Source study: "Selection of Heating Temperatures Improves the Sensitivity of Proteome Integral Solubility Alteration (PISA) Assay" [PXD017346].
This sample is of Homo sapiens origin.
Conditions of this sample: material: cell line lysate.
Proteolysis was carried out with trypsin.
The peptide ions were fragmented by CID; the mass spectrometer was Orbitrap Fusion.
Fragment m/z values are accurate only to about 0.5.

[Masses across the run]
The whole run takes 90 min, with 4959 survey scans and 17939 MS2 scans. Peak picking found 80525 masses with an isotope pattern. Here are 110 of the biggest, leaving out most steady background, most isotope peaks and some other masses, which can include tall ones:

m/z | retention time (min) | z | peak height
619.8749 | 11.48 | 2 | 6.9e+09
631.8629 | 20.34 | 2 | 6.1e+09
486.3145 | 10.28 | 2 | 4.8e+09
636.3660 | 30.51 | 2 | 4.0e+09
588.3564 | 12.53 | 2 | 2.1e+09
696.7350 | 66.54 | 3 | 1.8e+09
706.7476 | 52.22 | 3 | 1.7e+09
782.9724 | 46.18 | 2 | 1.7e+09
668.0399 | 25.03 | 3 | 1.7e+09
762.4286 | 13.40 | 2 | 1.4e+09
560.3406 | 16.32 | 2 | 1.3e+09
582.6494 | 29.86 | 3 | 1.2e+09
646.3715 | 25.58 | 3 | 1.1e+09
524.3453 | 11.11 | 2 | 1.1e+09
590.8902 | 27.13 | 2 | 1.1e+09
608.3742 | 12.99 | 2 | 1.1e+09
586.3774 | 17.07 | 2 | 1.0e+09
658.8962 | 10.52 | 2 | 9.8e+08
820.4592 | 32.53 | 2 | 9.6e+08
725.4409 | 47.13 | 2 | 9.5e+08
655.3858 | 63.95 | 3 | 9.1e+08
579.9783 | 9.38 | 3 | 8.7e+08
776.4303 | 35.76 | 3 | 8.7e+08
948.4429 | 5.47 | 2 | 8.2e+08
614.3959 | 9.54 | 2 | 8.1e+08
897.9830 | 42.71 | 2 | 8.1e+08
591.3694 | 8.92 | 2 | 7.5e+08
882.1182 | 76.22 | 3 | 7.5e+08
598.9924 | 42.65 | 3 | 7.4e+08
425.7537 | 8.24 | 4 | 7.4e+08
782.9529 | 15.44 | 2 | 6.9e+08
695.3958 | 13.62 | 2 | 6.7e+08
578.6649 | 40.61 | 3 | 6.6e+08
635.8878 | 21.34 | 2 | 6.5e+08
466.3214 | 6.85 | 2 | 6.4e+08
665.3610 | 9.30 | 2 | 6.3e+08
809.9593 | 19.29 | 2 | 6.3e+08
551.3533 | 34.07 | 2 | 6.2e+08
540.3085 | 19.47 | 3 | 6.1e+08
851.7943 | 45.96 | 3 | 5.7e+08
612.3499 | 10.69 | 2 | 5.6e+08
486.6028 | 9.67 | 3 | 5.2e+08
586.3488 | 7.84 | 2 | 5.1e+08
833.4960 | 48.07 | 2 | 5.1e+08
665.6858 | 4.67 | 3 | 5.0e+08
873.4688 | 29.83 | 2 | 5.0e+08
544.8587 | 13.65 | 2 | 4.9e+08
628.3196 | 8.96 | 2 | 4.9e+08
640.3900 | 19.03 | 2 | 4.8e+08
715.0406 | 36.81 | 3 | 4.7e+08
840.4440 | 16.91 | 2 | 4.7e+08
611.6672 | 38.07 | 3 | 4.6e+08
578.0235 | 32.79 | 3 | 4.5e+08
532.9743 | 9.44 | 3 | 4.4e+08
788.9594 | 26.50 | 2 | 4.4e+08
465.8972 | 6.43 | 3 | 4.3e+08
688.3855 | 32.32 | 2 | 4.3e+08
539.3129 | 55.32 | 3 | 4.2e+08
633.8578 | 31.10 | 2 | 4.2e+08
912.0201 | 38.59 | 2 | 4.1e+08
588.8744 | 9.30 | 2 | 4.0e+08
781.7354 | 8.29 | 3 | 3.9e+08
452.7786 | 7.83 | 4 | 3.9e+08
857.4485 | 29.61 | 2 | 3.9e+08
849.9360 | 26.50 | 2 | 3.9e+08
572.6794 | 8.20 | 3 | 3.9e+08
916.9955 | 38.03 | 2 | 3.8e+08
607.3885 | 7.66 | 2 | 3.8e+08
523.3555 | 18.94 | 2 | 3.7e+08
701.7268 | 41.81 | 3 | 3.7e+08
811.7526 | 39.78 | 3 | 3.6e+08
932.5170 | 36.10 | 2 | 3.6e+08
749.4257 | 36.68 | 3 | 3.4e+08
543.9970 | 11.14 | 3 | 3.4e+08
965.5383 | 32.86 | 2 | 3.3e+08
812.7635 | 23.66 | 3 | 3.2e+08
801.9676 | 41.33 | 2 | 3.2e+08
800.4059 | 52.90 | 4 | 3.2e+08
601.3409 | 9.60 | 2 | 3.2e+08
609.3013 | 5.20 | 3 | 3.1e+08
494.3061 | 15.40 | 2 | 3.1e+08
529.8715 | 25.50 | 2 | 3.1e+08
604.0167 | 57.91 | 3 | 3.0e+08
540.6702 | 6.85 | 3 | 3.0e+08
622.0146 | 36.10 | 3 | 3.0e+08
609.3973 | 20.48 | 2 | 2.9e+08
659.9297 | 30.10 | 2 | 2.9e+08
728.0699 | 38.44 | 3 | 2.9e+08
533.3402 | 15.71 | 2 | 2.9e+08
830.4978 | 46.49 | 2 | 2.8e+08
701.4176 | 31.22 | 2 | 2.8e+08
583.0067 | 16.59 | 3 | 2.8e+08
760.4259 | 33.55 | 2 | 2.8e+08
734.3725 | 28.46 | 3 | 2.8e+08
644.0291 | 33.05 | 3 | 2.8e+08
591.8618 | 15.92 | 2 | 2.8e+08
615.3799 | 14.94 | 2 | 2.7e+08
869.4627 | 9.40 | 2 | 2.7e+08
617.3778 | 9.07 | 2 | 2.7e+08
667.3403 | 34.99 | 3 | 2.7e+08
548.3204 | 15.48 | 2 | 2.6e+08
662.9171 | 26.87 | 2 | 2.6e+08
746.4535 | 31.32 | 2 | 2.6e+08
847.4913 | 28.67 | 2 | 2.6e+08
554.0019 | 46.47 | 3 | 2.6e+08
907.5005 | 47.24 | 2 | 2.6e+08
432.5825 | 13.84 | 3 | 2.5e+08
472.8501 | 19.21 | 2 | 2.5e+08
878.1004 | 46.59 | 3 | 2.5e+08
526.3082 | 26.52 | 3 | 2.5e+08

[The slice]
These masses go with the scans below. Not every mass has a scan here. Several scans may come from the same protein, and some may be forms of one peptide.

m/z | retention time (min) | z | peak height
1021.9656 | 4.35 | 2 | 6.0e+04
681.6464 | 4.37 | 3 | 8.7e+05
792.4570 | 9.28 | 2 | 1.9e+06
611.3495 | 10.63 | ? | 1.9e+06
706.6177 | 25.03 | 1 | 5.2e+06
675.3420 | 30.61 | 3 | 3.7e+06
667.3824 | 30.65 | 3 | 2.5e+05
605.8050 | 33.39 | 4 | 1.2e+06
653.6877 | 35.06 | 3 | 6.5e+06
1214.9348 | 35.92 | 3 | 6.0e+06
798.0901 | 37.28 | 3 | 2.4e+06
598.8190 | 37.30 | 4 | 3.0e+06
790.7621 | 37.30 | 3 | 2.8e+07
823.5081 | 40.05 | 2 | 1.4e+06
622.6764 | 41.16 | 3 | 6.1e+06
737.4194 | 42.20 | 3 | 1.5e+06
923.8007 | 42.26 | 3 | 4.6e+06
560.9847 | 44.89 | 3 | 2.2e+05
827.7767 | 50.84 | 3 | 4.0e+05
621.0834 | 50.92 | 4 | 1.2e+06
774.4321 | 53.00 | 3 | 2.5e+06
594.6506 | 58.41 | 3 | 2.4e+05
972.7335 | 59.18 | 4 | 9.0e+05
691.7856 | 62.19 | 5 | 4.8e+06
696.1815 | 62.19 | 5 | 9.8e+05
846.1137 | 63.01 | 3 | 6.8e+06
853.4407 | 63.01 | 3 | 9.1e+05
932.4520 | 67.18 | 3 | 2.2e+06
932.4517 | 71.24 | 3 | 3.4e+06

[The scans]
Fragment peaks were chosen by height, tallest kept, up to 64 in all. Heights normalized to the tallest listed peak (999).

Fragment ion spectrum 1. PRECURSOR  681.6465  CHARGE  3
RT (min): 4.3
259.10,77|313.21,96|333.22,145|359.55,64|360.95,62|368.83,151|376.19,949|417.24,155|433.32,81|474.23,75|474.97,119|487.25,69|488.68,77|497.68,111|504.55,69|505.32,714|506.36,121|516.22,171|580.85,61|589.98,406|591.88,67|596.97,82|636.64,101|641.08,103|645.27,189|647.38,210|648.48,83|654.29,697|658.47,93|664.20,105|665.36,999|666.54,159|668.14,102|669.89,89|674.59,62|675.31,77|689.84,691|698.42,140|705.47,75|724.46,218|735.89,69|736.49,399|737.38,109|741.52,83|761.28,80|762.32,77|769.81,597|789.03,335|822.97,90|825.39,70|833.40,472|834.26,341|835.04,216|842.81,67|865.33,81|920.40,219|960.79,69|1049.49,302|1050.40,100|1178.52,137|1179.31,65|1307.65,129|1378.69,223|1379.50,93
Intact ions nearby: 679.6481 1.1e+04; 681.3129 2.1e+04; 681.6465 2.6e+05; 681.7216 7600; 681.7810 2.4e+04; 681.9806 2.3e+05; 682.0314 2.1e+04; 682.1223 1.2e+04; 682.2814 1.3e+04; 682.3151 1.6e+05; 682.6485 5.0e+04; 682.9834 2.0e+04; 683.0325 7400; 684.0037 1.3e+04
Putative peptide: [+229.1629]-N[+0.9840]ESSNASEEEAC[+57.0215]EK[+229.1629], 0.95
Source protein: Ran-binding protein 3 (RANBP3, Q9H6Z4)
Interpreted peaks:
- 665.36: y3
- 376.19: y1
- 505.32: y2
- 654.29: b10++
- 689.84: b11++
- 769.81: b12++
- 833.40: b6
- 589.98: b9++
- 736.49: y4
- 1049.49: b8
- 1378.69: b11
- 920.40: b7
- 647.38: y3-H2O
- 645.27: b10-H2O++
- 516.22: b8-H2O++
- 666.54: y3 isotope
- 417.24: b6++
- 368.83: y4++
- 333.22: y3++
- 698.42: y10++
- 1178.52: b9
- 1307.65: b10
- 506.36: y2 isotope
- 497.68: y6++
- 737.38: y4 isotope
- 1050.40: b8 isotope
- 1379.50: b11 isotope
- 648.48: y3-H2O isotope
- 596.97: y8-H2O++
- 433.32: y5++
- 865.33: y5
- 474.23: b2
- 825.39: b13-H2O++
- 487.25: y2-H2O
- 580.85: b9-H2O++

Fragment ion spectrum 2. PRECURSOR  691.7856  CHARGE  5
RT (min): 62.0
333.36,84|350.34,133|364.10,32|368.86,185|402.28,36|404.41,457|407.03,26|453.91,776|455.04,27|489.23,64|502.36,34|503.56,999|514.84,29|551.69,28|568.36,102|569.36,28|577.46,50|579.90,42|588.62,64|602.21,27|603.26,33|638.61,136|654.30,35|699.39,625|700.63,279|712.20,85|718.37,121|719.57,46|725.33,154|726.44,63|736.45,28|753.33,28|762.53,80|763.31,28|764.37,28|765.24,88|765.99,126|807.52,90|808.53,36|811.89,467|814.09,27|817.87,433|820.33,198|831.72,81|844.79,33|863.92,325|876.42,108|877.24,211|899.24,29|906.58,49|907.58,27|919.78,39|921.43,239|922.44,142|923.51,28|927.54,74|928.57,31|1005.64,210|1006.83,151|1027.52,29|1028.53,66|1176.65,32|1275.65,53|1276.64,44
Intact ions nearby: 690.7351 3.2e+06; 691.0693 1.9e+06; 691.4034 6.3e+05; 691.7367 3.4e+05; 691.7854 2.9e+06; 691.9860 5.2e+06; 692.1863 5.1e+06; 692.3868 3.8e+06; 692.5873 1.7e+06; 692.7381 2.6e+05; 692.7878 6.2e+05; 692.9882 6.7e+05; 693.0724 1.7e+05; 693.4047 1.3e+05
Putative peptide: [+229.1629]-VAPAPAAVVPPTGPGM[+15.9949]APVPTGVFTDIPISNIR, 0.98
Source protein: Dihydrolipoyllysine-residue acetyltransferase component of pyruvate dehydrogenase complex, mitochondrial (DLAT, P10515)
Interpreted peaks:
- 503.56: b9++
- 453.91: b8++
- 699.39: y6
- 404.41: b7++
- 863.92: y16++
- 1005.64: b9
- 368.86: b6++
- 1006.83: b9 isotope
- 350.34: y6++
- 718.37: b6-H2O
- 568.36: b4
- 807.52: b7
- 333.36: b5++
- 927.54: y8
- 1028.53: y9
- 489.23: y4
- 906.58: b8
- 808.53: b7 isotope
- 402.28: y3
- 928.57: y8 isotope
- 514.84: y9++
- 899.24: y17++
- 569.36: b4 isotope
- 736.45: b6
- 907.58: b8 isotope

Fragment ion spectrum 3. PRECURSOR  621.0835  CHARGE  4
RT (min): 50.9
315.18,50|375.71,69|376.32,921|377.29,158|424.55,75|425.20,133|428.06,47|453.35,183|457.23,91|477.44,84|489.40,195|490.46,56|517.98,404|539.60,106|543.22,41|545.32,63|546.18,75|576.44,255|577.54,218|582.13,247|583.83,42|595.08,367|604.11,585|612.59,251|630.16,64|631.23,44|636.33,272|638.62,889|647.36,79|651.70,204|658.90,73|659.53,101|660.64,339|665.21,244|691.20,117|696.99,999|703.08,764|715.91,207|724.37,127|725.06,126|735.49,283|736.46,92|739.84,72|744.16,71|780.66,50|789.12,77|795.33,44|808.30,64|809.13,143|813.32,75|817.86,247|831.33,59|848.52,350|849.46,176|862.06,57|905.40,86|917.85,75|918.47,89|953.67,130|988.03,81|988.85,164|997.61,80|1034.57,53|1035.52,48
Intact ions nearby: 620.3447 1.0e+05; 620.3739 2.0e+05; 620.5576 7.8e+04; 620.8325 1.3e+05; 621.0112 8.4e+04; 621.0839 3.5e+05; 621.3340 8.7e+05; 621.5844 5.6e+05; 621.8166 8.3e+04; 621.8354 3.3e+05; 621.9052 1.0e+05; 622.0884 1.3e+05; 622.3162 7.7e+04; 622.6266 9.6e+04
Putative peptide: [+229.1629]-NLYDIGEQLDSEDLASLK[+229.1629], 0.99
Source protein: Caspase-8 (CASP8, Q14790)
Interpreted peaks:
- 376.32: y1
- 638.62: b9++
- 604.11: y9++
- 517.98: b7++
- 848.52: b5
- 660.64: y10++
- 735.49: b4
- 576.44: y3
- 817.86: y13++
- 489.40: y2
- 849.46: b5 isotope
- 377.29: y1 isotope
- 953.67: b15++
- 724.37: y11++
- 736.46: b4 isotope
- 457.23: b2
- 905.40: b6
- 988.03: b16-H2O++
- 647.36: y4
- 789.12: y12++
- 490.46: y2 isotope
- 1034.57: b7

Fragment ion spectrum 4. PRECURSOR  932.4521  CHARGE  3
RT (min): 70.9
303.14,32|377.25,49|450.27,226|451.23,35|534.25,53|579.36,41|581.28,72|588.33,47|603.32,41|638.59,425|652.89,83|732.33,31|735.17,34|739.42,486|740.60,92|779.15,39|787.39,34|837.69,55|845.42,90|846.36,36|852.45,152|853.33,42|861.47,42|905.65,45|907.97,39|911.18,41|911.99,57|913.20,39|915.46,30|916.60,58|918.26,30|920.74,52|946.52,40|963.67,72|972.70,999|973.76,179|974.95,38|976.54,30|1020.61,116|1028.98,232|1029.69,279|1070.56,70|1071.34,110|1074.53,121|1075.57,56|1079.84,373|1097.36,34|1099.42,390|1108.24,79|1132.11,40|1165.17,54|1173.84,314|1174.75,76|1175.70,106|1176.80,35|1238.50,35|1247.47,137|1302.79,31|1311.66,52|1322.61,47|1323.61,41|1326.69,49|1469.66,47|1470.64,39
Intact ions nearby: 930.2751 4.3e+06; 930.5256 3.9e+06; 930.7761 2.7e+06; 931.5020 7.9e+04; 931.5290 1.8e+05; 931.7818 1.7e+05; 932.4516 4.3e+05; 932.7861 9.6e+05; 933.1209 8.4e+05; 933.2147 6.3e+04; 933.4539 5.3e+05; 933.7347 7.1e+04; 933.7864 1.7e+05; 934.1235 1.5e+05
Putative peptide: [+229.1629]-FPEELTQTFM[+15.9949]SC[+57.0215]NLITGMFQR, 0.99
Source protein: Elongation factor 1-gamma (EEF1G, P26641)
Interpreted peaks:
- 972.70: b14++
- 739.42: y6
- 638.59: y5
- 1099.42: b17-H2O++
- 1079.84: b16++
- 1173.84: b18++
- 1028.98: b15++
- 450.27: y3
- 852.45: y7
- 1247.47: b19++
- 1074.53: b7
- 1175.70: b8
- 740.60: y6 isotope
- 845.42: b5
- 1108.24: b17++
- 581.28: y4
- 1070.56: b16-H2O++
- 1075.57: b7 isotope
- 377.25: b1
- 1326.69: y11
- 1469.66: b10
- 1322.61: b9
- 861.47: y14++
- 853.33: y7 isotope
- 1323.61: b9 isotope
- 603.32: b3
- 946.52: b6
- 779.15: b11++
- 1470.64: b10 isotope
- 846.36: b5 isotope
- 1176.80: b8 isotope
- 451.23: y3 isotope
- 303.14: y2
- 732.33: b4

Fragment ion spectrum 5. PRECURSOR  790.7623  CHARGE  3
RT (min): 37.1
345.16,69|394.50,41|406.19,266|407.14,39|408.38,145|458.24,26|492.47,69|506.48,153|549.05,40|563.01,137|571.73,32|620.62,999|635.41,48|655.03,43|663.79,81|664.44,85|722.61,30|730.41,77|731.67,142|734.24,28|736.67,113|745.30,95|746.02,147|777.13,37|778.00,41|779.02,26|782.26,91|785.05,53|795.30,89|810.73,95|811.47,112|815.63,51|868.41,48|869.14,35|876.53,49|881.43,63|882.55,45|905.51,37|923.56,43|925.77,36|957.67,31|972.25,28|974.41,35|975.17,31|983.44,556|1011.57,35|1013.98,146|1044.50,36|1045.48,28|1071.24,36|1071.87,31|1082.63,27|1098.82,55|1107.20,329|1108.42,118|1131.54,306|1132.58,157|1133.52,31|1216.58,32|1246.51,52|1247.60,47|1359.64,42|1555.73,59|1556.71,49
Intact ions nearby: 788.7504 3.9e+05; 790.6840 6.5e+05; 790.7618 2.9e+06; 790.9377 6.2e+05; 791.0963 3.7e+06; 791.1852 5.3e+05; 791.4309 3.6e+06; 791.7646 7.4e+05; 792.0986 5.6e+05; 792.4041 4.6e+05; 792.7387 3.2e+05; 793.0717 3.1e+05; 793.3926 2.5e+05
Putative peptide: [+229.1629]-DLK[+229.1629]PVLDSYVFNDGSSR, 0.99
Source protein: Tumor susceptibility gene 101 protein (TSG101, Q99816)
Interpreted peaks:
- 620.62: b7++
- 983.44: b13++
- 1131.54: y10
- 406.19: y4
- 1132.58: y10 isotope
- 506.48: b5++
- 1013.98: y16++
- 408.38: b3++
- 563.01: b6++
- 736.67: b9-H2O++
- 745.30: b9++
- 782.26: y7
- 795.30: b10++
- 663.79: b8++
- 345.16: b1
- 881.43: y8
- 1555.73: y14
- 1098.82: b16++
- 1246.51: y11
- 815.63: b3
- 1556.71: y14 isotope
- 868.41: b11++
- 635.41: y6
- 1247.60: y11 isotope
- 882.55: y8 isotope
- 655.03: b8-H2O++
- 1359.64: y12
- 407.14: y4 isotope
- 1044.50: y9
- 925.77: b12++
- 1045.48: y9 isotope
- 458.24: b2

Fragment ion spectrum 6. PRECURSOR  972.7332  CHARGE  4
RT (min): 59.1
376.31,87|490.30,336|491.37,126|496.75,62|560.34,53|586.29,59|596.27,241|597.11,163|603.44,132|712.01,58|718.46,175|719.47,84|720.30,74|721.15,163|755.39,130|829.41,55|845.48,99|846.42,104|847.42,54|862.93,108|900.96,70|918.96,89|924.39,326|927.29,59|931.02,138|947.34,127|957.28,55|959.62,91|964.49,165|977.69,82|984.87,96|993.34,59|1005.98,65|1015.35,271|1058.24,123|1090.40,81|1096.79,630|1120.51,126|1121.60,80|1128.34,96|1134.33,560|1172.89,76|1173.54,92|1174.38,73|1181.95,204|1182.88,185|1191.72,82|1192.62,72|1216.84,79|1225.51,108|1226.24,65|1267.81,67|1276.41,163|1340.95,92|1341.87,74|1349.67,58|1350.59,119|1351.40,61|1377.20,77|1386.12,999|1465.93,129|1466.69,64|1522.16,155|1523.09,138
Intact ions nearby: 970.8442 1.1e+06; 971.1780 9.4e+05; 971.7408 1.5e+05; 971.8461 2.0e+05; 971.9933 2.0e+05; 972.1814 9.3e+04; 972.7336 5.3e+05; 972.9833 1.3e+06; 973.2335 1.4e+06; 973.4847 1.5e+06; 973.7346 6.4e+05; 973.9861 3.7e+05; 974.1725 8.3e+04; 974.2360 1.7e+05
Putative peptide: [+229.1629]-ELSTNAFQAFTSGNYDAC[+57.0215]LQHLAC[+57.0215]LQDINK[+229.1629], 0.99
Source protein: CCR4-NOT transcription complex subunit 10 (CNOT10, Q9H9A5)
Interpreted peaks:
- 490.30: y2
- 1015.35: y24+++ or b17-H2O++
- 1181.95: y18++
- 718.46: y4
- 964.49: a7
- 721.15: y10++
- 1522.16: y24++ or b25++
- 931.02: b15++
- 603.44: y3
- 491.37: y2 isotope
- 1120.51: b8
- 1225.51: y19++
- 846.42: y5
- 845.48: b6
- 1173.54: b9-H2O or y8-NH3
- 959.62: y6
- 376.31: y1
- 719.47: y4 isotope
- 1191.72: b9
- 1121.60: b8 isotope
- 1192.62: b9 isotope
- 586.29: y3-NH3
- 829.41: y5-NH3
- 957.28: y14++
- 847.42: y5 isotope
- 560.34: y7++

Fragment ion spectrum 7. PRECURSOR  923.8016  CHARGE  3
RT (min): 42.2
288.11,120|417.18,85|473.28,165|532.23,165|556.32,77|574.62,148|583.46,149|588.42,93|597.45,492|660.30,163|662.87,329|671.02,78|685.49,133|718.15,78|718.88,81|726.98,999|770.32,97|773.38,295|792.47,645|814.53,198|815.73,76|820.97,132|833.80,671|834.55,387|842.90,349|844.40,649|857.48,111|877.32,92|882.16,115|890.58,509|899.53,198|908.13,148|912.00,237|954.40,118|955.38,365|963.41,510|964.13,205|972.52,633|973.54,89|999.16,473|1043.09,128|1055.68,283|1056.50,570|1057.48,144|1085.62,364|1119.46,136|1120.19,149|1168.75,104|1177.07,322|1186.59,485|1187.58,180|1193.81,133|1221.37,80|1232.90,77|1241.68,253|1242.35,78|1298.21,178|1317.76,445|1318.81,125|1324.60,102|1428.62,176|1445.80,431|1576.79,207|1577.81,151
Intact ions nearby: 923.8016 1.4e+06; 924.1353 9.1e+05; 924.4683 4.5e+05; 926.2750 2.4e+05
Putative peptide: [+229.1629]-VVQEENQHMQMTIQALQDELR, 0.99
Source protein: ELKS/Rab6-interacting/CAST family member 1 (ERC1, Q8IUD2)
Interpreted peaks:
- 726.98: b10++
- 844.40: y7
- 792.47: b11++
- 972.52: y8
- 1056.50: b7
- 963.41: b14++
- 890.58: b13-H2O++
- 597.45: b8++
- 1186.59: y10
- 999.16: b15++
- 1317.76: y11
- 1445.80: y12
- 1085.62: y9
- 842.90: b12++
- 662.87: b9++
- 1177.07: b18++
- 773.38: y6
- 1055.68: b16++
- 1241.68: b19++
- 1576.79: y13
- 814.53: b5
- 899.53: b13++
- 1187.58: y10 isotope
- 1298.21: b20++
- 532.23: y4
- 660.30: y5
- 1577.81: y13 isotope
- 1057.48: b7 isotope
- 1119.46: b17++
- 685.49: b4
- 1043.09: y17++
- 1318.81: y11 isotope
- 288.11: y2
- 857.48: y14++
- 1324.60: b9
- 973.54: y8 isotope
- 417.18: y3
- 1221.37: y20++
- 718.15: b10-H2O++
- 556.32: b3
- 815.73: b5 isotope

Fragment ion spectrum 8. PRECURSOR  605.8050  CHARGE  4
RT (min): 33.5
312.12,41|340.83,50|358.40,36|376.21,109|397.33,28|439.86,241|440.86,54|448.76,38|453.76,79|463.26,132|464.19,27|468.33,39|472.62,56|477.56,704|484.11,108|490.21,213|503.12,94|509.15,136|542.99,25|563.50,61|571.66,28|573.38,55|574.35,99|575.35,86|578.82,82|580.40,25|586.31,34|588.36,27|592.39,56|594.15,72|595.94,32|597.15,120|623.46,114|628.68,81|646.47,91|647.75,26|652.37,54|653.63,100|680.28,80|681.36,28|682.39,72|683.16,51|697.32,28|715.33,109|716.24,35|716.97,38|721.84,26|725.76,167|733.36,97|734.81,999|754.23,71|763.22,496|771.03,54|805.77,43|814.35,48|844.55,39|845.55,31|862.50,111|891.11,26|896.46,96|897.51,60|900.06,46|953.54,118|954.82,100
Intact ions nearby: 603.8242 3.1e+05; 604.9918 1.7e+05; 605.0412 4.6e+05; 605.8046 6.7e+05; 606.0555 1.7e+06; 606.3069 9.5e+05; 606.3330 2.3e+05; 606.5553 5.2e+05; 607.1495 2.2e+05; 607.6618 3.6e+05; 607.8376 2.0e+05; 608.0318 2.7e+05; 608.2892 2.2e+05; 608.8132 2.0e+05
Putative peptide: [+229.1629]-APTFSYGPDGNGFSLGC[+57.0215]SK[+229.1629], 0.99
Source protein: Palmitoyltransferase ZDHHC20 (ZDHHC20, Q5W0Z9)
Interpreted peaks:
- 734.81: y12++
- 477.56: b7++
- 763.22: y13++
- 463.26: y2
- 953.54: b7
- 623.46: y3
- 376.21: y1
- 715.33: b5-H2O
- 574.35: b9-H2O++
- 733.36: b5
- 896.46: b6
- 646.47: b4
- 628.68: y10++
- 680.28: y4
- 897.51: b6 isotope
- 844.55: y14++
- 716.24: b5-H2O isotope
- 681.36: y4 isotope
- 464.19: y2 isotope

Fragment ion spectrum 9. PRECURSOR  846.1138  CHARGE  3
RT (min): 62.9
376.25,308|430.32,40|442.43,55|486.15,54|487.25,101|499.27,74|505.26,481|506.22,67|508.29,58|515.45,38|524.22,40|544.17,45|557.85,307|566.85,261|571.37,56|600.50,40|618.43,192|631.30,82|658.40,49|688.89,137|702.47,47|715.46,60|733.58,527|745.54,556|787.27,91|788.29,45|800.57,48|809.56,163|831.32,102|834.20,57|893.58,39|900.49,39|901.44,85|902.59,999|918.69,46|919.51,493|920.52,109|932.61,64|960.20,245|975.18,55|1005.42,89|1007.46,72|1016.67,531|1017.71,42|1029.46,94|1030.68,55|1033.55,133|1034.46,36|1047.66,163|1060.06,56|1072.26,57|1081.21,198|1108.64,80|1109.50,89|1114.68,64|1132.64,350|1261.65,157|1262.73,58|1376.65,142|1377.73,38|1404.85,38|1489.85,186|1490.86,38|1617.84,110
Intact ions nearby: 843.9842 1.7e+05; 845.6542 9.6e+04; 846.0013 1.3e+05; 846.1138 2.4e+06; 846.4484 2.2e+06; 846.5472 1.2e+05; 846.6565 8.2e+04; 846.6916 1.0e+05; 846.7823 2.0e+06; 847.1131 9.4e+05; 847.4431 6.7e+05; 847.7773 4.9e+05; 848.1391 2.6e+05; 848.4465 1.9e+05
Putative peptide: [+229.1629]-VLEMETTVEDLQWDIEK[+229.1629], 0.99
Source protein: E3 ubiquitin-protein ligase BRE1B (RNF40, O75150)
Interpreted peaks:
- 902.59: b13++
- 745.54: b11++
- 1016.67: b15++
- 733.58: y4
- 919.51: y5
- 505.26: y2
- 1132.64: b8
- 376.25: y1
- 557.85: b8-H2O++
- 566.85: b8++
- 960.20: b14++
- 1081.21: b16++
- 618.43: y3
- 1489.85: b11
- 1047.66: y6
- 809.56: b12++
- 1261.65: b9
- 1376.65: b10
- 688.89: b10++
- 1033.55: b7
- 1617.84: b12
- 920.52: y5 isotope
- 831.32: b5
- 487.25: y2-H2O
- 901.44: y5-H2O
- 631.30: b9++
- 506.22: y2 isotope
- 932.61: b6
- 1114.68: b8-H2O
- 715.46: y4-H2O
- 1262.73: b9 isotope
- 571.37: b3
- 442.43: b2
- 800.57: b12-H2O++
- 702.47: b4
- 524.22: y6++
- 893.58: b13-H2O++
- 1490.86: b11 isotope
- 1377.73: b10 isotope
- 1404.85: y9
- 1034.46: b7 isotope

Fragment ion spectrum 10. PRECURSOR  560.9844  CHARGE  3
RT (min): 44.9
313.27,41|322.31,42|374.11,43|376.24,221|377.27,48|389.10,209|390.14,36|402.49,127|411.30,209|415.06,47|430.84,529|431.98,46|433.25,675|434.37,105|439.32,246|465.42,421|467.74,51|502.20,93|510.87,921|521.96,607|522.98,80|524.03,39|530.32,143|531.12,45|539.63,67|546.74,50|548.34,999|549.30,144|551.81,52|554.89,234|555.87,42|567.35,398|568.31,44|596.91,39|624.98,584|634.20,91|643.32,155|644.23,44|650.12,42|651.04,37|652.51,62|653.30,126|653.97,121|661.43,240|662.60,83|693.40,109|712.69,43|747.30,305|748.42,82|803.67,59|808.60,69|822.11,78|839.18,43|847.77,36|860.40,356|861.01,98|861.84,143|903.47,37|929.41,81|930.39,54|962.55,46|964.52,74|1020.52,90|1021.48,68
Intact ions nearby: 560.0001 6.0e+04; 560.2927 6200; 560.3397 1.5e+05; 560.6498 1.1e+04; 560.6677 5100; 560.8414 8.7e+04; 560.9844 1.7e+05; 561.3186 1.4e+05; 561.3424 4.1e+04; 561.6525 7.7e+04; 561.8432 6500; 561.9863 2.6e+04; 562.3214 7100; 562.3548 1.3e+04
Putative peptide: [+229.1629]-ADFALLC[+57.0215]LDGK[+229.1629], 0.99
Source protein: Lactotransferrin (LTF, P02788)
Interpreted peaks:
- 548.34: y3
- 510.87: b7++
- 433.25: y2
- 624.98: b9++
- 430.84: b6++
- 567.35: b8++
- 860.40: b6
- 747.30: b5
- 661.43: y4
- 376.24: y1
- 411.30: y5++
- 643.32: y4-H2O
- 549.30: y3 isotope
- 530.32: y3-H2O
- 653.30: b10++
- 434.37: y2 isotope
- 634.20: b4
- 1020.52: b7
- 662.60: y4 isotope
- 748.42: b5 isotope
- 1021.48: b7 isotope
- 467.74: y6++
- 377.27: y1 isotope
- 531.12: y3-H2O isotope
- 644.23: y4-H2O isotope

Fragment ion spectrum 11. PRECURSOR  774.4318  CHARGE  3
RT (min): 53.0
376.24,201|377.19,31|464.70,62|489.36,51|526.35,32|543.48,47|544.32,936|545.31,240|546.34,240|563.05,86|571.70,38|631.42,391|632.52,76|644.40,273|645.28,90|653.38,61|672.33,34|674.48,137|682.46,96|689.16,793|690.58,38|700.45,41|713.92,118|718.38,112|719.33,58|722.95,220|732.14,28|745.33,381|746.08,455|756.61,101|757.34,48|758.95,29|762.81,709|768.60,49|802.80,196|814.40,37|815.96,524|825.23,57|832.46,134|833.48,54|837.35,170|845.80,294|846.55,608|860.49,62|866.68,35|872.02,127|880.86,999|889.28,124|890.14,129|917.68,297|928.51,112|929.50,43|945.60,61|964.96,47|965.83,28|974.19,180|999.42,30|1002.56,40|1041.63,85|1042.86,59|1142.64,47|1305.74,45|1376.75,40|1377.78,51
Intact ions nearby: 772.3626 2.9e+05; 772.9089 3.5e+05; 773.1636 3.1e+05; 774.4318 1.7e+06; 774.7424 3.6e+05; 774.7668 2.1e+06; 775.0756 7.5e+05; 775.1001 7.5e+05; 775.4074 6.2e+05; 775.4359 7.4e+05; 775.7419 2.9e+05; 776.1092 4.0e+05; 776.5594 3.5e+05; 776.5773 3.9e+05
Putative peptide: [+229.1629]-YSYATLITYAINSSPAK[+229.1629], 0.99
Source protein: Forkhead box protein J2 (FOXJ2, Q9P0K8)
Interpreted peaks:
- 544.32: y3
- 689.16: b10++
- 631.42: y4
- 745.33: b11++
- 845.80: b13++
- 644.40: b9-H2O++
- 545.31: y3 isotope
- 376.24: y1
- 802.80: b12++
- 832.46: y6
- 889.28: b14++
- 718.38: y5
- 928.51: b6
- 563.05: b8-H2O++
- 1041.63: b7
- 632.52: y4 isotope
- 945.60: y7
- 653.38: b9++
- 719.33: y5 isotope
- 833.48: y6 isotope
- 1142.64: b8
- 1305.74: b9
- 929.50: b6 isotope
- 700.45: y5-H2O
- 571.70: b8++
- 814.40: y6-H2O
- 526.35: y3-H2O
- 377.19: y1 isotope

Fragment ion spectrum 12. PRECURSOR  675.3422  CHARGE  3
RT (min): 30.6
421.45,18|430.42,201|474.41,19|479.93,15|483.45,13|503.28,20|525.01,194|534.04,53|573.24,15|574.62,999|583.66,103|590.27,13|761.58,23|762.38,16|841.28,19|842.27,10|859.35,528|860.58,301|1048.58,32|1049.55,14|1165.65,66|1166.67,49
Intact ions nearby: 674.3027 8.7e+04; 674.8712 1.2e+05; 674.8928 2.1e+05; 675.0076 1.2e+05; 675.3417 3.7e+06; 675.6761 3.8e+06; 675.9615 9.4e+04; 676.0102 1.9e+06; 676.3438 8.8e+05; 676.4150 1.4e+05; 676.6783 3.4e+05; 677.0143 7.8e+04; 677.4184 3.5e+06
Putative peptide: [+229.1629]-ATWYTLTVPGDSPC[+57.0215]AR, 0.90
Source protein: Rab9 effector protein with kelch motifs (RABEPK, Q7Z6M1)
Interpreted peaks:
- 574.62: b8-H2O++
- 859.35: y8
- 430.42: y8++
- 525.01: b7-H2O++
- 583.66: b8++
- 1165.65: b8
- 534.04: b7++
- 1166.67: b8 isotope
- 1048.58: b7-H2O
- 761.58: b12++
- 503.28: y4
- 1049.55: b7-H2O isotope
- 590.27: y5

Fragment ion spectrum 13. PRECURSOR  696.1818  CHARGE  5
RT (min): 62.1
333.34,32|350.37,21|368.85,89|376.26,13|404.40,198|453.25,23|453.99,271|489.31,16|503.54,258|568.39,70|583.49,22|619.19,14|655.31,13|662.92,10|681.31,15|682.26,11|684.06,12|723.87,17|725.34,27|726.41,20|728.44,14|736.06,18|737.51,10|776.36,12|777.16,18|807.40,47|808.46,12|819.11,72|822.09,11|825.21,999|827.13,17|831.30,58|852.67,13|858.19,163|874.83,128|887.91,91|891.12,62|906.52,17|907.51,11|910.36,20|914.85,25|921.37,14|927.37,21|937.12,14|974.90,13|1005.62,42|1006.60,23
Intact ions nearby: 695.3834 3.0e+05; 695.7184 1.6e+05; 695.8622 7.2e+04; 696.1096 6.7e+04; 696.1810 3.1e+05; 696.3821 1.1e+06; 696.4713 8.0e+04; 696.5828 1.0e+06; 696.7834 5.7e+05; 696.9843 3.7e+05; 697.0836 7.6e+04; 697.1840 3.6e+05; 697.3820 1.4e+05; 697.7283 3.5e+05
Putative peptide: [+229.1629]-VAPAPAAVVPPTGPGM[+15.9949]APVPTGVFTDIPISNIR, carrying a sodium ion in place of a proton (+21.982 Da) at an undetermined site, 0.35
Source protein: Dihydrolipoyllysine-residue acetyltransferase component of pyruvate dehydrogenase complex, mitochondrial (DLAT, P10515), if the peptide is right
Interpreted peaks:
- 453.99: b8++
- 503.54: b9++
- 404.40: b7++
- 874.83: y16++
- 368.85: b6++
- 568.39: b4
- 807.40: b7
- 1005.62: b9
- 1006.60: b9 isotope
- 350.37: y6++
- 808.46: b7 isotope

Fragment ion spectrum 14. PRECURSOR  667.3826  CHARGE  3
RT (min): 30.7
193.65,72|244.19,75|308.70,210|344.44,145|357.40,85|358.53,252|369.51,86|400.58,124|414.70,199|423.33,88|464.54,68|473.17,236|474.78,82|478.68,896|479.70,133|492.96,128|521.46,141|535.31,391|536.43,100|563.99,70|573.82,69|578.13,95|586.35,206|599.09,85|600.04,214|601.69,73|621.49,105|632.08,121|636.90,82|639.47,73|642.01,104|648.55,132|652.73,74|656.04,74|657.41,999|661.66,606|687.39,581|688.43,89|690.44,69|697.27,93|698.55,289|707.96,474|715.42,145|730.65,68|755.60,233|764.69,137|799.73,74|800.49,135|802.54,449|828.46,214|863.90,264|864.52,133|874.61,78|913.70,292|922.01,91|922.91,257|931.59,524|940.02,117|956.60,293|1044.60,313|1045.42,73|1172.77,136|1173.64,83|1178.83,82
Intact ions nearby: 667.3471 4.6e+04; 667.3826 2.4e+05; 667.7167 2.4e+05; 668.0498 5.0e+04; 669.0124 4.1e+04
Putative peptide: [+229.1629]-RTEVIQLEDTLAQVR, 0.99
Source protein: E3 ubiquitin-protein ligase BRE1B (RNF40, O75150) (or a close relative)
Interpreted peaks:
- 657.41: b9++
- 478.68: b6++
- 661.66: precursor-H2O+++
- 687.39: y6
- 931.59: y8
- 707.96: b10++
- 802.54: y7
- 535.31: b7++
- 1044.60: y9
- 956.60: b6
- 913.70: b14++
- 863.90: b13++
- 473.17: y4
- 755.60: b11-H2O++
- 600.04: b8++
- 828.46: b5
- 308.70: b3++
- 586.35: y5
- 414.70: b5++
- 715.42: b4
- 344.44: y6++
- 764.69: b11++
- 1172.77: y10
- 648.55: b9-H2O++
- 688.43: y6 isotope
- 1173.64: y10 isotope
- 244.19: b2++
- 1045.42: y9 isotope
- 193.65: b1++

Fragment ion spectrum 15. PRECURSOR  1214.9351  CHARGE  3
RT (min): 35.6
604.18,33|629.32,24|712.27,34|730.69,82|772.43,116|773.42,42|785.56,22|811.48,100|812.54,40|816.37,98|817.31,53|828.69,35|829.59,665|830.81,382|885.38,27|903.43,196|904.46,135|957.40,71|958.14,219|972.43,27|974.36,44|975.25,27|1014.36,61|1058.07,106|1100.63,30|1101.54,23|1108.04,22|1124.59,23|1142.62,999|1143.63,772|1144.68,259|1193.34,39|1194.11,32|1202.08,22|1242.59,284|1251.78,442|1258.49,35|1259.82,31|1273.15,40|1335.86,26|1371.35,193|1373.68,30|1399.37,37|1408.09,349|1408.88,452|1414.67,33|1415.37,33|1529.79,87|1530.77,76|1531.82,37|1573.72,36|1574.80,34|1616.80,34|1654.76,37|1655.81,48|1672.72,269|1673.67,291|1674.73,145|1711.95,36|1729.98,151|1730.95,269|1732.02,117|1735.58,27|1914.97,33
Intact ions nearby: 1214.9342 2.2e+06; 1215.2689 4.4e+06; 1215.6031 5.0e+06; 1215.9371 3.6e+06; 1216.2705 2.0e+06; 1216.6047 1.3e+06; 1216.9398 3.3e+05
Putative peptide: [+229.1629]-ALSQTVPSSGTN[+0.9840]GVSLPADC[+57.0215]TGAVPAASPDTAAWR, 0.80
Source protein: Ran-binding protein 3 (RANBP3, Q9H6Z4), if the peptide is right
Interpreted peaks:
- 1142.62: y11
- 1143.63: y11 isotope
- 829.59: b6
- 1408.09: y29++
- 1242.59: b24-H2O++ or b24-NH3++
- 903.43: y8
- 1729.98: b16
- 904.46: y8 isotope
- 811.48: b6-H2O
- 816.37: y7
- 1529.79: b14
- 730.69: b5
- 1530.77: b14 isotope
- 1014.36: y20++
- 817.31: y7 isotope
- 974.36: y9
- 1711.95: b16-H2O
- 1616.80: b15
- 604.18: y5
- 1100.63: b9
- 1373.68: b12
- 885.38: y8-H2O
- 975.25: y9 isotope
- 629.32: b4
- 1124.59: y11-H2O
- 1101.54: b9 isotope

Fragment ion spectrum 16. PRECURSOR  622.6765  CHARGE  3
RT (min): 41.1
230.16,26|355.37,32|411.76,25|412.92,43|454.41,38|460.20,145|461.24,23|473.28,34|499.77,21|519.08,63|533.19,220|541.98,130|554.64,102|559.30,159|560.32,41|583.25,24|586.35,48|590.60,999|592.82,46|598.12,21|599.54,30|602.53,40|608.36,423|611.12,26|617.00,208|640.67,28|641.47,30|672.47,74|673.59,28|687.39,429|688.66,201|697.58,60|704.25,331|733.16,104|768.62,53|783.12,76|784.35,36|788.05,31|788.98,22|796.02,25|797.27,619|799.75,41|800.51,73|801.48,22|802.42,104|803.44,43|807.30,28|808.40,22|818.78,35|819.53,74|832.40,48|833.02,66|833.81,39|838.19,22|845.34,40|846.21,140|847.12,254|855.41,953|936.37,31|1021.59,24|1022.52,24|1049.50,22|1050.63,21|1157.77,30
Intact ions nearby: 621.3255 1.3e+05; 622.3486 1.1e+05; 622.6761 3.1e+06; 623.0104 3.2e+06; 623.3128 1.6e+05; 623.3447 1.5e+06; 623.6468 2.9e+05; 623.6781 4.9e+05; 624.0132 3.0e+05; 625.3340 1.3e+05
Against scan 14, this peptide measures about 134.12 Da lighter. Shared peaks include scan 14's y4, y5, y6 and y7. Shifted by that mass, divided by the ion's charge: scan 14's b8++ to 533.19 (b7++ here), b9++ to 590.60 (b8++ here), b13++ to 797.27 (b12++ here), b14++ to 846.21 (b13++ here).
Putative peptide: [+229.1629]-TEVIQLEDTLAQVR and a sodium ion in place of a proton (+21.982 Da), position not fixed by the fragments, 0.90
Source protein: E3 ubiquitin-protein ligase BRE1B (RNF40, O75150) (or a close relative)
Interpreted peaks:
- 590.60: b8++
- 797.27: b12++
- 687.39: y6
- 704.25: y12++
- 533.19: b7++
- 617.00: precursor-H2O+++
- 688.66: b10-H2O++
- 559.30: b3
- 460.20: b2
- 846.21: b13++
- 802.42: y7
- 733.16: b11++
- 672.47: b4
- 800.51: b5
- 768.62: y13++
- 586.35: y5
- 803.44: y7 isotope
- 560.32: b3 isotope
- 473.28: y4
- 673.59: b4 isotope
- 461.24: b2 isotope
- 1049.50: y9-NH3
- 801.48: b5 isotope

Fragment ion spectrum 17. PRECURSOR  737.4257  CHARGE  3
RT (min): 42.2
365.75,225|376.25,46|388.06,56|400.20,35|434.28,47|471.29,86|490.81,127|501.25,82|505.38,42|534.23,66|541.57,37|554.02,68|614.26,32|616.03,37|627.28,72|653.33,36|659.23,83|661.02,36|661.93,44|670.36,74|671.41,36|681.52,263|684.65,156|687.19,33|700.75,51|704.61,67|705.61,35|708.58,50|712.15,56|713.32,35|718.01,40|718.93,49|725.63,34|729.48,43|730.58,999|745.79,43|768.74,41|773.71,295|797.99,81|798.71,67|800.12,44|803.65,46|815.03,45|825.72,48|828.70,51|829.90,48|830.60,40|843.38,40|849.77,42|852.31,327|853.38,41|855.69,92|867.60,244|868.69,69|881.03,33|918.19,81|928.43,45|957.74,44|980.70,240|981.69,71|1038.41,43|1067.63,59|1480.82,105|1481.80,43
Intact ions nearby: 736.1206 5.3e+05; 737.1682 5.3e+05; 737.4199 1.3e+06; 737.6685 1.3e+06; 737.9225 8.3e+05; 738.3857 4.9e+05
Putative peptide: [+229.1629]-GIAPIWISGENIPQEK[+229.1629], 0.99
Source protein: Programmed cell death protein 2 (PDCD2, Q16342)
Interpreted peaks:
- 730.58: y4
- 681.52: b5
- 867.60: b6
- 980.70: b7
- 365.75: y4++
- 684.65: b11++
- 490.81: b7++
- 1480.82: b12
- 471.29: b3
- 918.19: b15++
- 981.69: b7 isotope
- 868.69: b6 isotope
- 1067.63: b8
- 376.25: y1
- 957.74: y6
- 1481.80: b12 isotope
- 505.38: y2
- 616.03: y9++
- 400.20: b2

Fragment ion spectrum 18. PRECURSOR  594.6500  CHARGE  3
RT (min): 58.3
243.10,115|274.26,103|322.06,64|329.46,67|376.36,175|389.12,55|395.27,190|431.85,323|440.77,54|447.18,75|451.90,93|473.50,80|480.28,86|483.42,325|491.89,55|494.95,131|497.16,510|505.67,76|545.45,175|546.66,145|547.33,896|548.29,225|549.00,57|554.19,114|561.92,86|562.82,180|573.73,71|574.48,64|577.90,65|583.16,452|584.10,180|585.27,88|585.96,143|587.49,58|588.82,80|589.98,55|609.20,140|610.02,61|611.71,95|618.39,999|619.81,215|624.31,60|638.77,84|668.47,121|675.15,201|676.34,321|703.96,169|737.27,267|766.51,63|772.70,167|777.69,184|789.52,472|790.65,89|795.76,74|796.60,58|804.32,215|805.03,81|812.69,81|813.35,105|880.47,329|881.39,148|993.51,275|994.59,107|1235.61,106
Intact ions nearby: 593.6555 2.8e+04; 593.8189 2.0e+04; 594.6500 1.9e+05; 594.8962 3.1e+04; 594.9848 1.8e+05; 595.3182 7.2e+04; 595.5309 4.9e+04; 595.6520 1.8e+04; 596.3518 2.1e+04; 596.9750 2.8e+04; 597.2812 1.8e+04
Putative peptide: [+229.1629]-WFLTCINQPQFR, 0.99
Source protein: Elongation factor 1-gamma (EEF1G, P26641)
Interpreted peaks:
- 618.39: b8++
- 547.33: y4
- 497.16: b6++
- 789.52: y6
- 880.47: b5
- 676.34: b3
- 993.51: b6
- 548.29: y4 isotope
- 804.32: b11++
- 675.15: y5 or y11-H2O++
- 395.27: y6++
- 881.39: b5 isotope
- 554.19: b7++ or y9++
- 994.59: b6 isotope
- 1235.61: b8
- 274.26: y4++
- 451.90: y7++
- 790.65: y6 isotope
- 588.82: precursor-H2O+++
- 322.06: y2
- 440.77: b5++

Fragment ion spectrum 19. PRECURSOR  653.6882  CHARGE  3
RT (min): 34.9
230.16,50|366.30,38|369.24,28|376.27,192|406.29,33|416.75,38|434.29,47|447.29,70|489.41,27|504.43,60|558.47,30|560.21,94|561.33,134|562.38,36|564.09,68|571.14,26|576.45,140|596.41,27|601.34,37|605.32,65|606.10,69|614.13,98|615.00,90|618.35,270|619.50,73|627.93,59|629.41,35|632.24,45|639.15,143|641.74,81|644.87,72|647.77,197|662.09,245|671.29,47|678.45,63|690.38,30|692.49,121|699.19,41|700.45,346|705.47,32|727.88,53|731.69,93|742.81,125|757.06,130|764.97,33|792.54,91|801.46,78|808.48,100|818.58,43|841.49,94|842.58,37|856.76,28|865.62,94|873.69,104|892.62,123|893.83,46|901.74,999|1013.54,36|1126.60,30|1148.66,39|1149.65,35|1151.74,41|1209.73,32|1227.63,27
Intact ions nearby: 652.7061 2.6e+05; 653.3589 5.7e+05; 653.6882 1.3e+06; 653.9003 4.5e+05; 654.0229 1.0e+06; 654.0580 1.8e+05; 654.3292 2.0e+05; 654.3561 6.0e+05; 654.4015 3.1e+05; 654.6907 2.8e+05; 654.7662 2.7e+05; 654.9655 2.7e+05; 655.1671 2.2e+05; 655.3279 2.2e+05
Putative peptide: [+229.1629]-NSETFPTILEEAK[+229.1629], carrying a sodium ion in place of a proton (+21.982 Da) at an undetermined site, 0.90
Source protein: Protein diaphanous homolog 1 (DIAPH1, O60610)
Interpreted peaks:
- 700.45: y10++
- 647.77: precursor-H2O+++
- 376.27: y1
- 576.45: y3 or y8++
- 757.06: b11++
- 692.49: b10++
- 808.48: b5 or y12++
- 560.21: b3 or b8++
- 792.54: b12++
- 447.29: y2
- 1151.74: y8
- 764.97: y11++
- 558.47: y3-H2O

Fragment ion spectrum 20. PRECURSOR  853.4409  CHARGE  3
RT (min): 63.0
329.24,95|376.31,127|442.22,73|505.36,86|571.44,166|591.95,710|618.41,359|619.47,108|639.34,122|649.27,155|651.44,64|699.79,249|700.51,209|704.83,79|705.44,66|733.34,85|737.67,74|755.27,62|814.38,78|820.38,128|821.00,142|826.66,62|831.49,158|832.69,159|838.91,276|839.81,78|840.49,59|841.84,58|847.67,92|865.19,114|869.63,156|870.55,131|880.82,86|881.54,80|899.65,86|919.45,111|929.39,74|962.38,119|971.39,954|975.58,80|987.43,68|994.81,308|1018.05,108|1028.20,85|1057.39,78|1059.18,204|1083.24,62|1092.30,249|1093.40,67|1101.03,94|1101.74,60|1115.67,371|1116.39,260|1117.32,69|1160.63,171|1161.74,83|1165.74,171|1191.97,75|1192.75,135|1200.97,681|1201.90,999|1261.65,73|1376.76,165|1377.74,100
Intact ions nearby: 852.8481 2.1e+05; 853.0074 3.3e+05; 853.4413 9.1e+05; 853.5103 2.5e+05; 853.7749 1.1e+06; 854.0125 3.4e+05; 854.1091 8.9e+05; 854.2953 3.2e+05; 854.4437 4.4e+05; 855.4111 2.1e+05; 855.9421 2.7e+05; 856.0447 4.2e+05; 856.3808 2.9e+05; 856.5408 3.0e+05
Compared with scan 9, the neutral mass is about 21.98 Da heavier. Shared peaks include that scan's b3, b5, b9, y1, y2, y3, y4 and y5. Shifted by that mass, divided by the ion's charge: that scan's b10++ to 699.79, b12++ to 820.38, b14++ to 971.39, b16++ to 1092.30.
Putative peptide: [+229.1629]-VLEMETTVEDLQWDIEK[+229.1629] and a sodium ion in place of a proton (+21.982 Da), position not fixed by the fragments, 0.90
Source protein: E3 ubiquitin-protein ligase BRE1B (RNF40, O75150)
Interpreted peaks:
- 971.39: b14++
- 1115.67: y16++
- 618.41: y3
- 994.81: y14++
- 1092.30: b16++
- 699.79: b10++
- 1059.18: y15++
- 1160.63: y7
- 571.44: b3
- 831.49: b5
- 649.27: y8++
- 820.38: b12++
- 376.31: y1
- 919.45: y5
- 619.47: y3 isotope
- 329.24: b1
- 847.67: precursor-H2O+++
- 505.36: y2
- 733.34: y4
- 1161.74: y7 isotope
- 704.83: y9-H2O++
- 442.22: b2
- 1261.65: b9
- 1083.24: b16-H2O++

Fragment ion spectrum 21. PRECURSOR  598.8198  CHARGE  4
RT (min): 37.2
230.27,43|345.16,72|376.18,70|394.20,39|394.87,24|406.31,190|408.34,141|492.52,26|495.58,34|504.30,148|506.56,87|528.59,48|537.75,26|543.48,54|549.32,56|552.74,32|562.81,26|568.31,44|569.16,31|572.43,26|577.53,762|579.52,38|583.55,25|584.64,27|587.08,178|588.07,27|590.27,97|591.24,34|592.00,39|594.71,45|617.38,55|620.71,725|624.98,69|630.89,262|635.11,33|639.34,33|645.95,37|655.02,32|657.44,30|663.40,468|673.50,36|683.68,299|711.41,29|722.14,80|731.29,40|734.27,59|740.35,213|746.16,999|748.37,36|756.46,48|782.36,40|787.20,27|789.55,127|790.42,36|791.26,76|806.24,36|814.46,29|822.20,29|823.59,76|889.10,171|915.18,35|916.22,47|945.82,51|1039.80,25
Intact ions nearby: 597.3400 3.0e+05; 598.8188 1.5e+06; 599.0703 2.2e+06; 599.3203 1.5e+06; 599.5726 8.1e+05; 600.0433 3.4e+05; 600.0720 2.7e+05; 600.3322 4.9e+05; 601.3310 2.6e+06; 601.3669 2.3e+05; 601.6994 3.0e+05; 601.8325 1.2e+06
Against scan 5, this peptide measures about 21.99 Da heavier. The peaks in common include scan 5's b1, b3++, b5++, y4 and y7. Shifted by that mass, divided by the ion's charge: that scan's b9++ to 756.46.
Putative peptide: [+229.1629]-DLK[+229.1629]PVLDSYVFNDGSSR, carrying a sodium ion in place of a proton (+21.982 Da) at an undetermined site, 0.90
Source protein: Tumor susceptibility gene 101 protein (TSG101, Q99816)
Interpreted peaks:
- 683.68: y16+++
- 406.31: y4
- 504.30: y5-NH3
- 408.34: b3++
- 789.55: y14++
- 506.56: b5++
- 345.16: b1
- 756.46: b9++
- 782.36: y7

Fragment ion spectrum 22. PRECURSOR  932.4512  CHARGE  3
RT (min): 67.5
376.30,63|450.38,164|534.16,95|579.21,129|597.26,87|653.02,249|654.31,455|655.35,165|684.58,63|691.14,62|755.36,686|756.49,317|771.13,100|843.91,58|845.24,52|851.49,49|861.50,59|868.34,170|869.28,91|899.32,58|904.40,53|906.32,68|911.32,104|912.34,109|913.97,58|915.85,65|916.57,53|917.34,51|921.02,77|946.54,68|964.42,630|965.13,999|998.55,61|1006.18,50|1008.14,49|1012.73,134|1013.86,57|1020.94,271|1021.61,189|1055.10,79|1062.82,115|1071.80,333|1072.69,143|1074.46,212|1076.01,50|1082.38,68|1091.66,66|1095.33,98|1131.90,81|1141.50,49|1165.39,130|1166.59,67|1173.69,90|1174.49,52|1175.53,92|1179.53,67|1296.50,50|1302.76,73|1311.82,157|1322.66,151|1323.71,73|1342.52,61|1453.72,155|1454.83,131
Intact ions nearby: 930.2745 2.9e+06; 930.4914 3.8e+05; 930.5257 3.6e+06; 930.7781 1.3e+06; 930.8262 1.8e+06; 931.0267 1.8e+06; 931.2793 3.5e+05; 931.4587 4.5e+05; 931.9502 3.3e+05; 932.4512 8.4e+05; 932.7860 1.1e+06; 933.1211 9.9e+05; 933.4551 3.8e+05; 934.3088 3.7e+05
The same precursor as scan 4, but 3 min earlier. A modification may sit on another residue here, which would move the fragments between the two sites. The peaks in common include scan 4's b6, b7, b8, b9, b18++, y3 and y14++.
Putative peptide: [+229.1629]-FPEELTQTFMSC[+57.0215]NLITGM[+15.9949]FQR, 0.99
Source protein: Elongation factor 1-gamma (EEF1G, P26641)
Interpreted peaks:
- 755.36: y6
- 964.42: b14++
- 654.31: y5
- 1071.80: b16++
- 756.49: y6 isotope
- 1020.94: b15++
- 1074.46: b7
- 868.34: y7
- 655.35: y5 isotope
- 450.38: y3
- 1453.72: b10
- 1322.66: b9
- 1454.83: b10 isotope
- 579.21: y4-H2O
- 771.13: b11++
- 1175.53: b8
- 869.28: y7 isotope
- 1173.69: b18++
- 597.26: y4
- 1323.71: b9 isotope
- 946.54: b6
- 1342.52: y11
- 861.50: y14++
- 916.57: y15-H2O++

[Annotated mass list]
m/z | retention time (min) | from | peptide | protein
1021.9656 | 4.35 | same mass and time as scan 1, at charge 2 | [+229.1629]-N[+0.9840]ESSNASEEEAC[+57.0215]EK[+229.1629] | RANBP3
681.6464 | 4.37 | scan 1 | [+229.1629]-N[+0.9840]ESSNASEEEAC[+57.0215]EK[+229.1629] | RANBP3
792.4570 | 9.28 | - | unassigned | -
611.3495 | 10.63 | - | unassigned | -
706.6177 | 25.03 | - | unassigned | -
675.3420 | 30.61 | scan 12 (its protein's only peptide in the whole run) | [+229.1629]-ATWYTLTVPGDSPC[+57.0215]AR | RABEPK (rests on one peptide)
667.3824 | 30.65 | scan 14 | [+229.1629]-RTEVIQLEDTLAQVR | RNF40 (or a close relative)
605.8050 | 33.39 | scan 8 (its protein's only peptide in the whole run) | [+229.1629]-APTFSYGPDGNGFSLGC[+57.0215]SK[+229.1629] | ZDHHC20 (rests on one peptide)
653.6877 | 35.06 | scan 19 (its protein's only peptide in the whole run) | [+229.1629]-NSETFPTILEEAK[+229.1629] with a sodium ion in place of a proton (+21.982 Da) (unlocalised) | DIAPH1 (rests on one peptide)
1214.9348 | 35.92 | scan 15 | [+229.1629]-ALSQTVPSSGTN[+0.9840]GVSLPADC[+57.0215]TGAVPAASPDTAAWR (uncertain) | RANBP3, if the peptide is right
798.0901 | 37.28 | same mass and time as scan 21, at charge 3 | [+229.1629]-DLK[+229.1629]PVLDSYVFNDGSSR + a sodium ion in place of a proton (+21.982 Da) (site open) | TSG101
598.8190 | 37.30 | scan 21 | [+229.1629]-DLK[+229.1629]PVLDSYVFNDGSSR + a sodium ion in place of a proton (+21.982 Da) (site open) | TSG101
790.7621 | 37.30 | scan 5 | [+229.1629]-DLK[+229.1629]PVLDSYVFNDGSSR | TSG101
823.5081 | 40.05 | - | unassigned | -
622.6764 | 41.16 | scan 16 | [+229.1629]-TEVIQLEDTLAQVR + a sodium ion in place of a proton (+21.982 Da) (site open) | RNF40 (or a close relative)
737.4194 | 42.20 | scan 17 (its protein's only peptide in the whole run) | [+229.1629]-GIAPIWISGENIPQEK[+229.1629] | PDCD2 (rests on one peptide)
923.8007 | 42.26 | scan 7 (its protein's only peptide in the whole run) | [+229.1629]-VVQEENQHMQMTIQALQDELR | ERC1 (rests on one peptide)
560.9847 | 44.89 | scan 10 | [+229.1629]-ADFALLC[+57.0215]LDGK[+229.1629] | LTF
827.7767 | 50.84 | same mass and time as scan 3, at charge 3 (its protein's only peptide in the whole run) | [+229.1629]-NLYDIGEQLDSEDLASLK[+229.1629] | CASP8 (rests on one peptide)
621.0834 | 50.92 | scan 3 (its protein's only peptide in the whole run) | [+229.1629]-NLYDIGEQLDSEDLASLK[+229.1629] | CASP8 (rests on one peptide)
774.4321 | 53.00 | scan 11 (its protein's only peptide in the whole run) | [+229.1629]-YSYATLITYAINSSPAK[+229.1629] | FOXJ2 (rests on one peptide)
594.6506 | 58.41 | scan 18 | [+229.1629]-WFLTCINQPQFR | EEF1G
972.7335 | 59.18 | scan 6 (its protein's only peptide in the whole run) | [+229.1629]-ELSTNAFQAFTSGNYDAC[+57.0215]LQHLAC[+57.0215]LQDINK[+229.1629] | CNOT10 (rests on one peptide)
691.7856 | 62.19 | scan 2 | [+229.1629]-VAPAPAAVVPPTGPGM[+15.9949]APVPTGVFTDIPISNIR | DLAT
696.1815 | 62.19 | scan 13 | [+229.1629]-VAPAPAAVVPPTGPGM[+15.9949]APVPTGVFTDIPISNIR plus a sodium ion in place of a proton (+21.982 Da), site not determined (only a guess) | DLAT, if the peptide is right
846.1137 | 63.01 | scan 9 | [+229.1629]-VLEMETTVEDLQWDIEK[+229.1629] | RNF40
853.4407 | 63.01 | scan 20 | [+229.1629]-VLEMETTVEDLQWDIEK[+229.1629] with a sodium ion in place of a proton (+21.982 Da); the site is not settled | RNF40
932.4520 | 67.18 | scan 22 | [+229.1629]-FPEELTQTFMSC[+57.0215]NLITGM[+15.9949]FQR | EEF1G
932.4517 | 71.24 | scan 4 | [+229.1629]-FPEELTQTFM[+15.9949]SC[+57.0215]NLITGMFQR | EEF1G

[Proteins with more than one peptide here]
- Scans 4, 18 and 22: 2 peptides of Elongation factor 1-gamma (EEF1G, P26641). These scans cover residues 190-201 and 328-348 of its 437 residues.
- Scans 9, 14, 16 and 20: 3 peptides of E3 ubiquitin-protein ligase BRE1B (RNF40, O75150). These scans cover residues 272-288 and 442-456 of its 1001 residues. 2 of the peptides could also come from a close relative.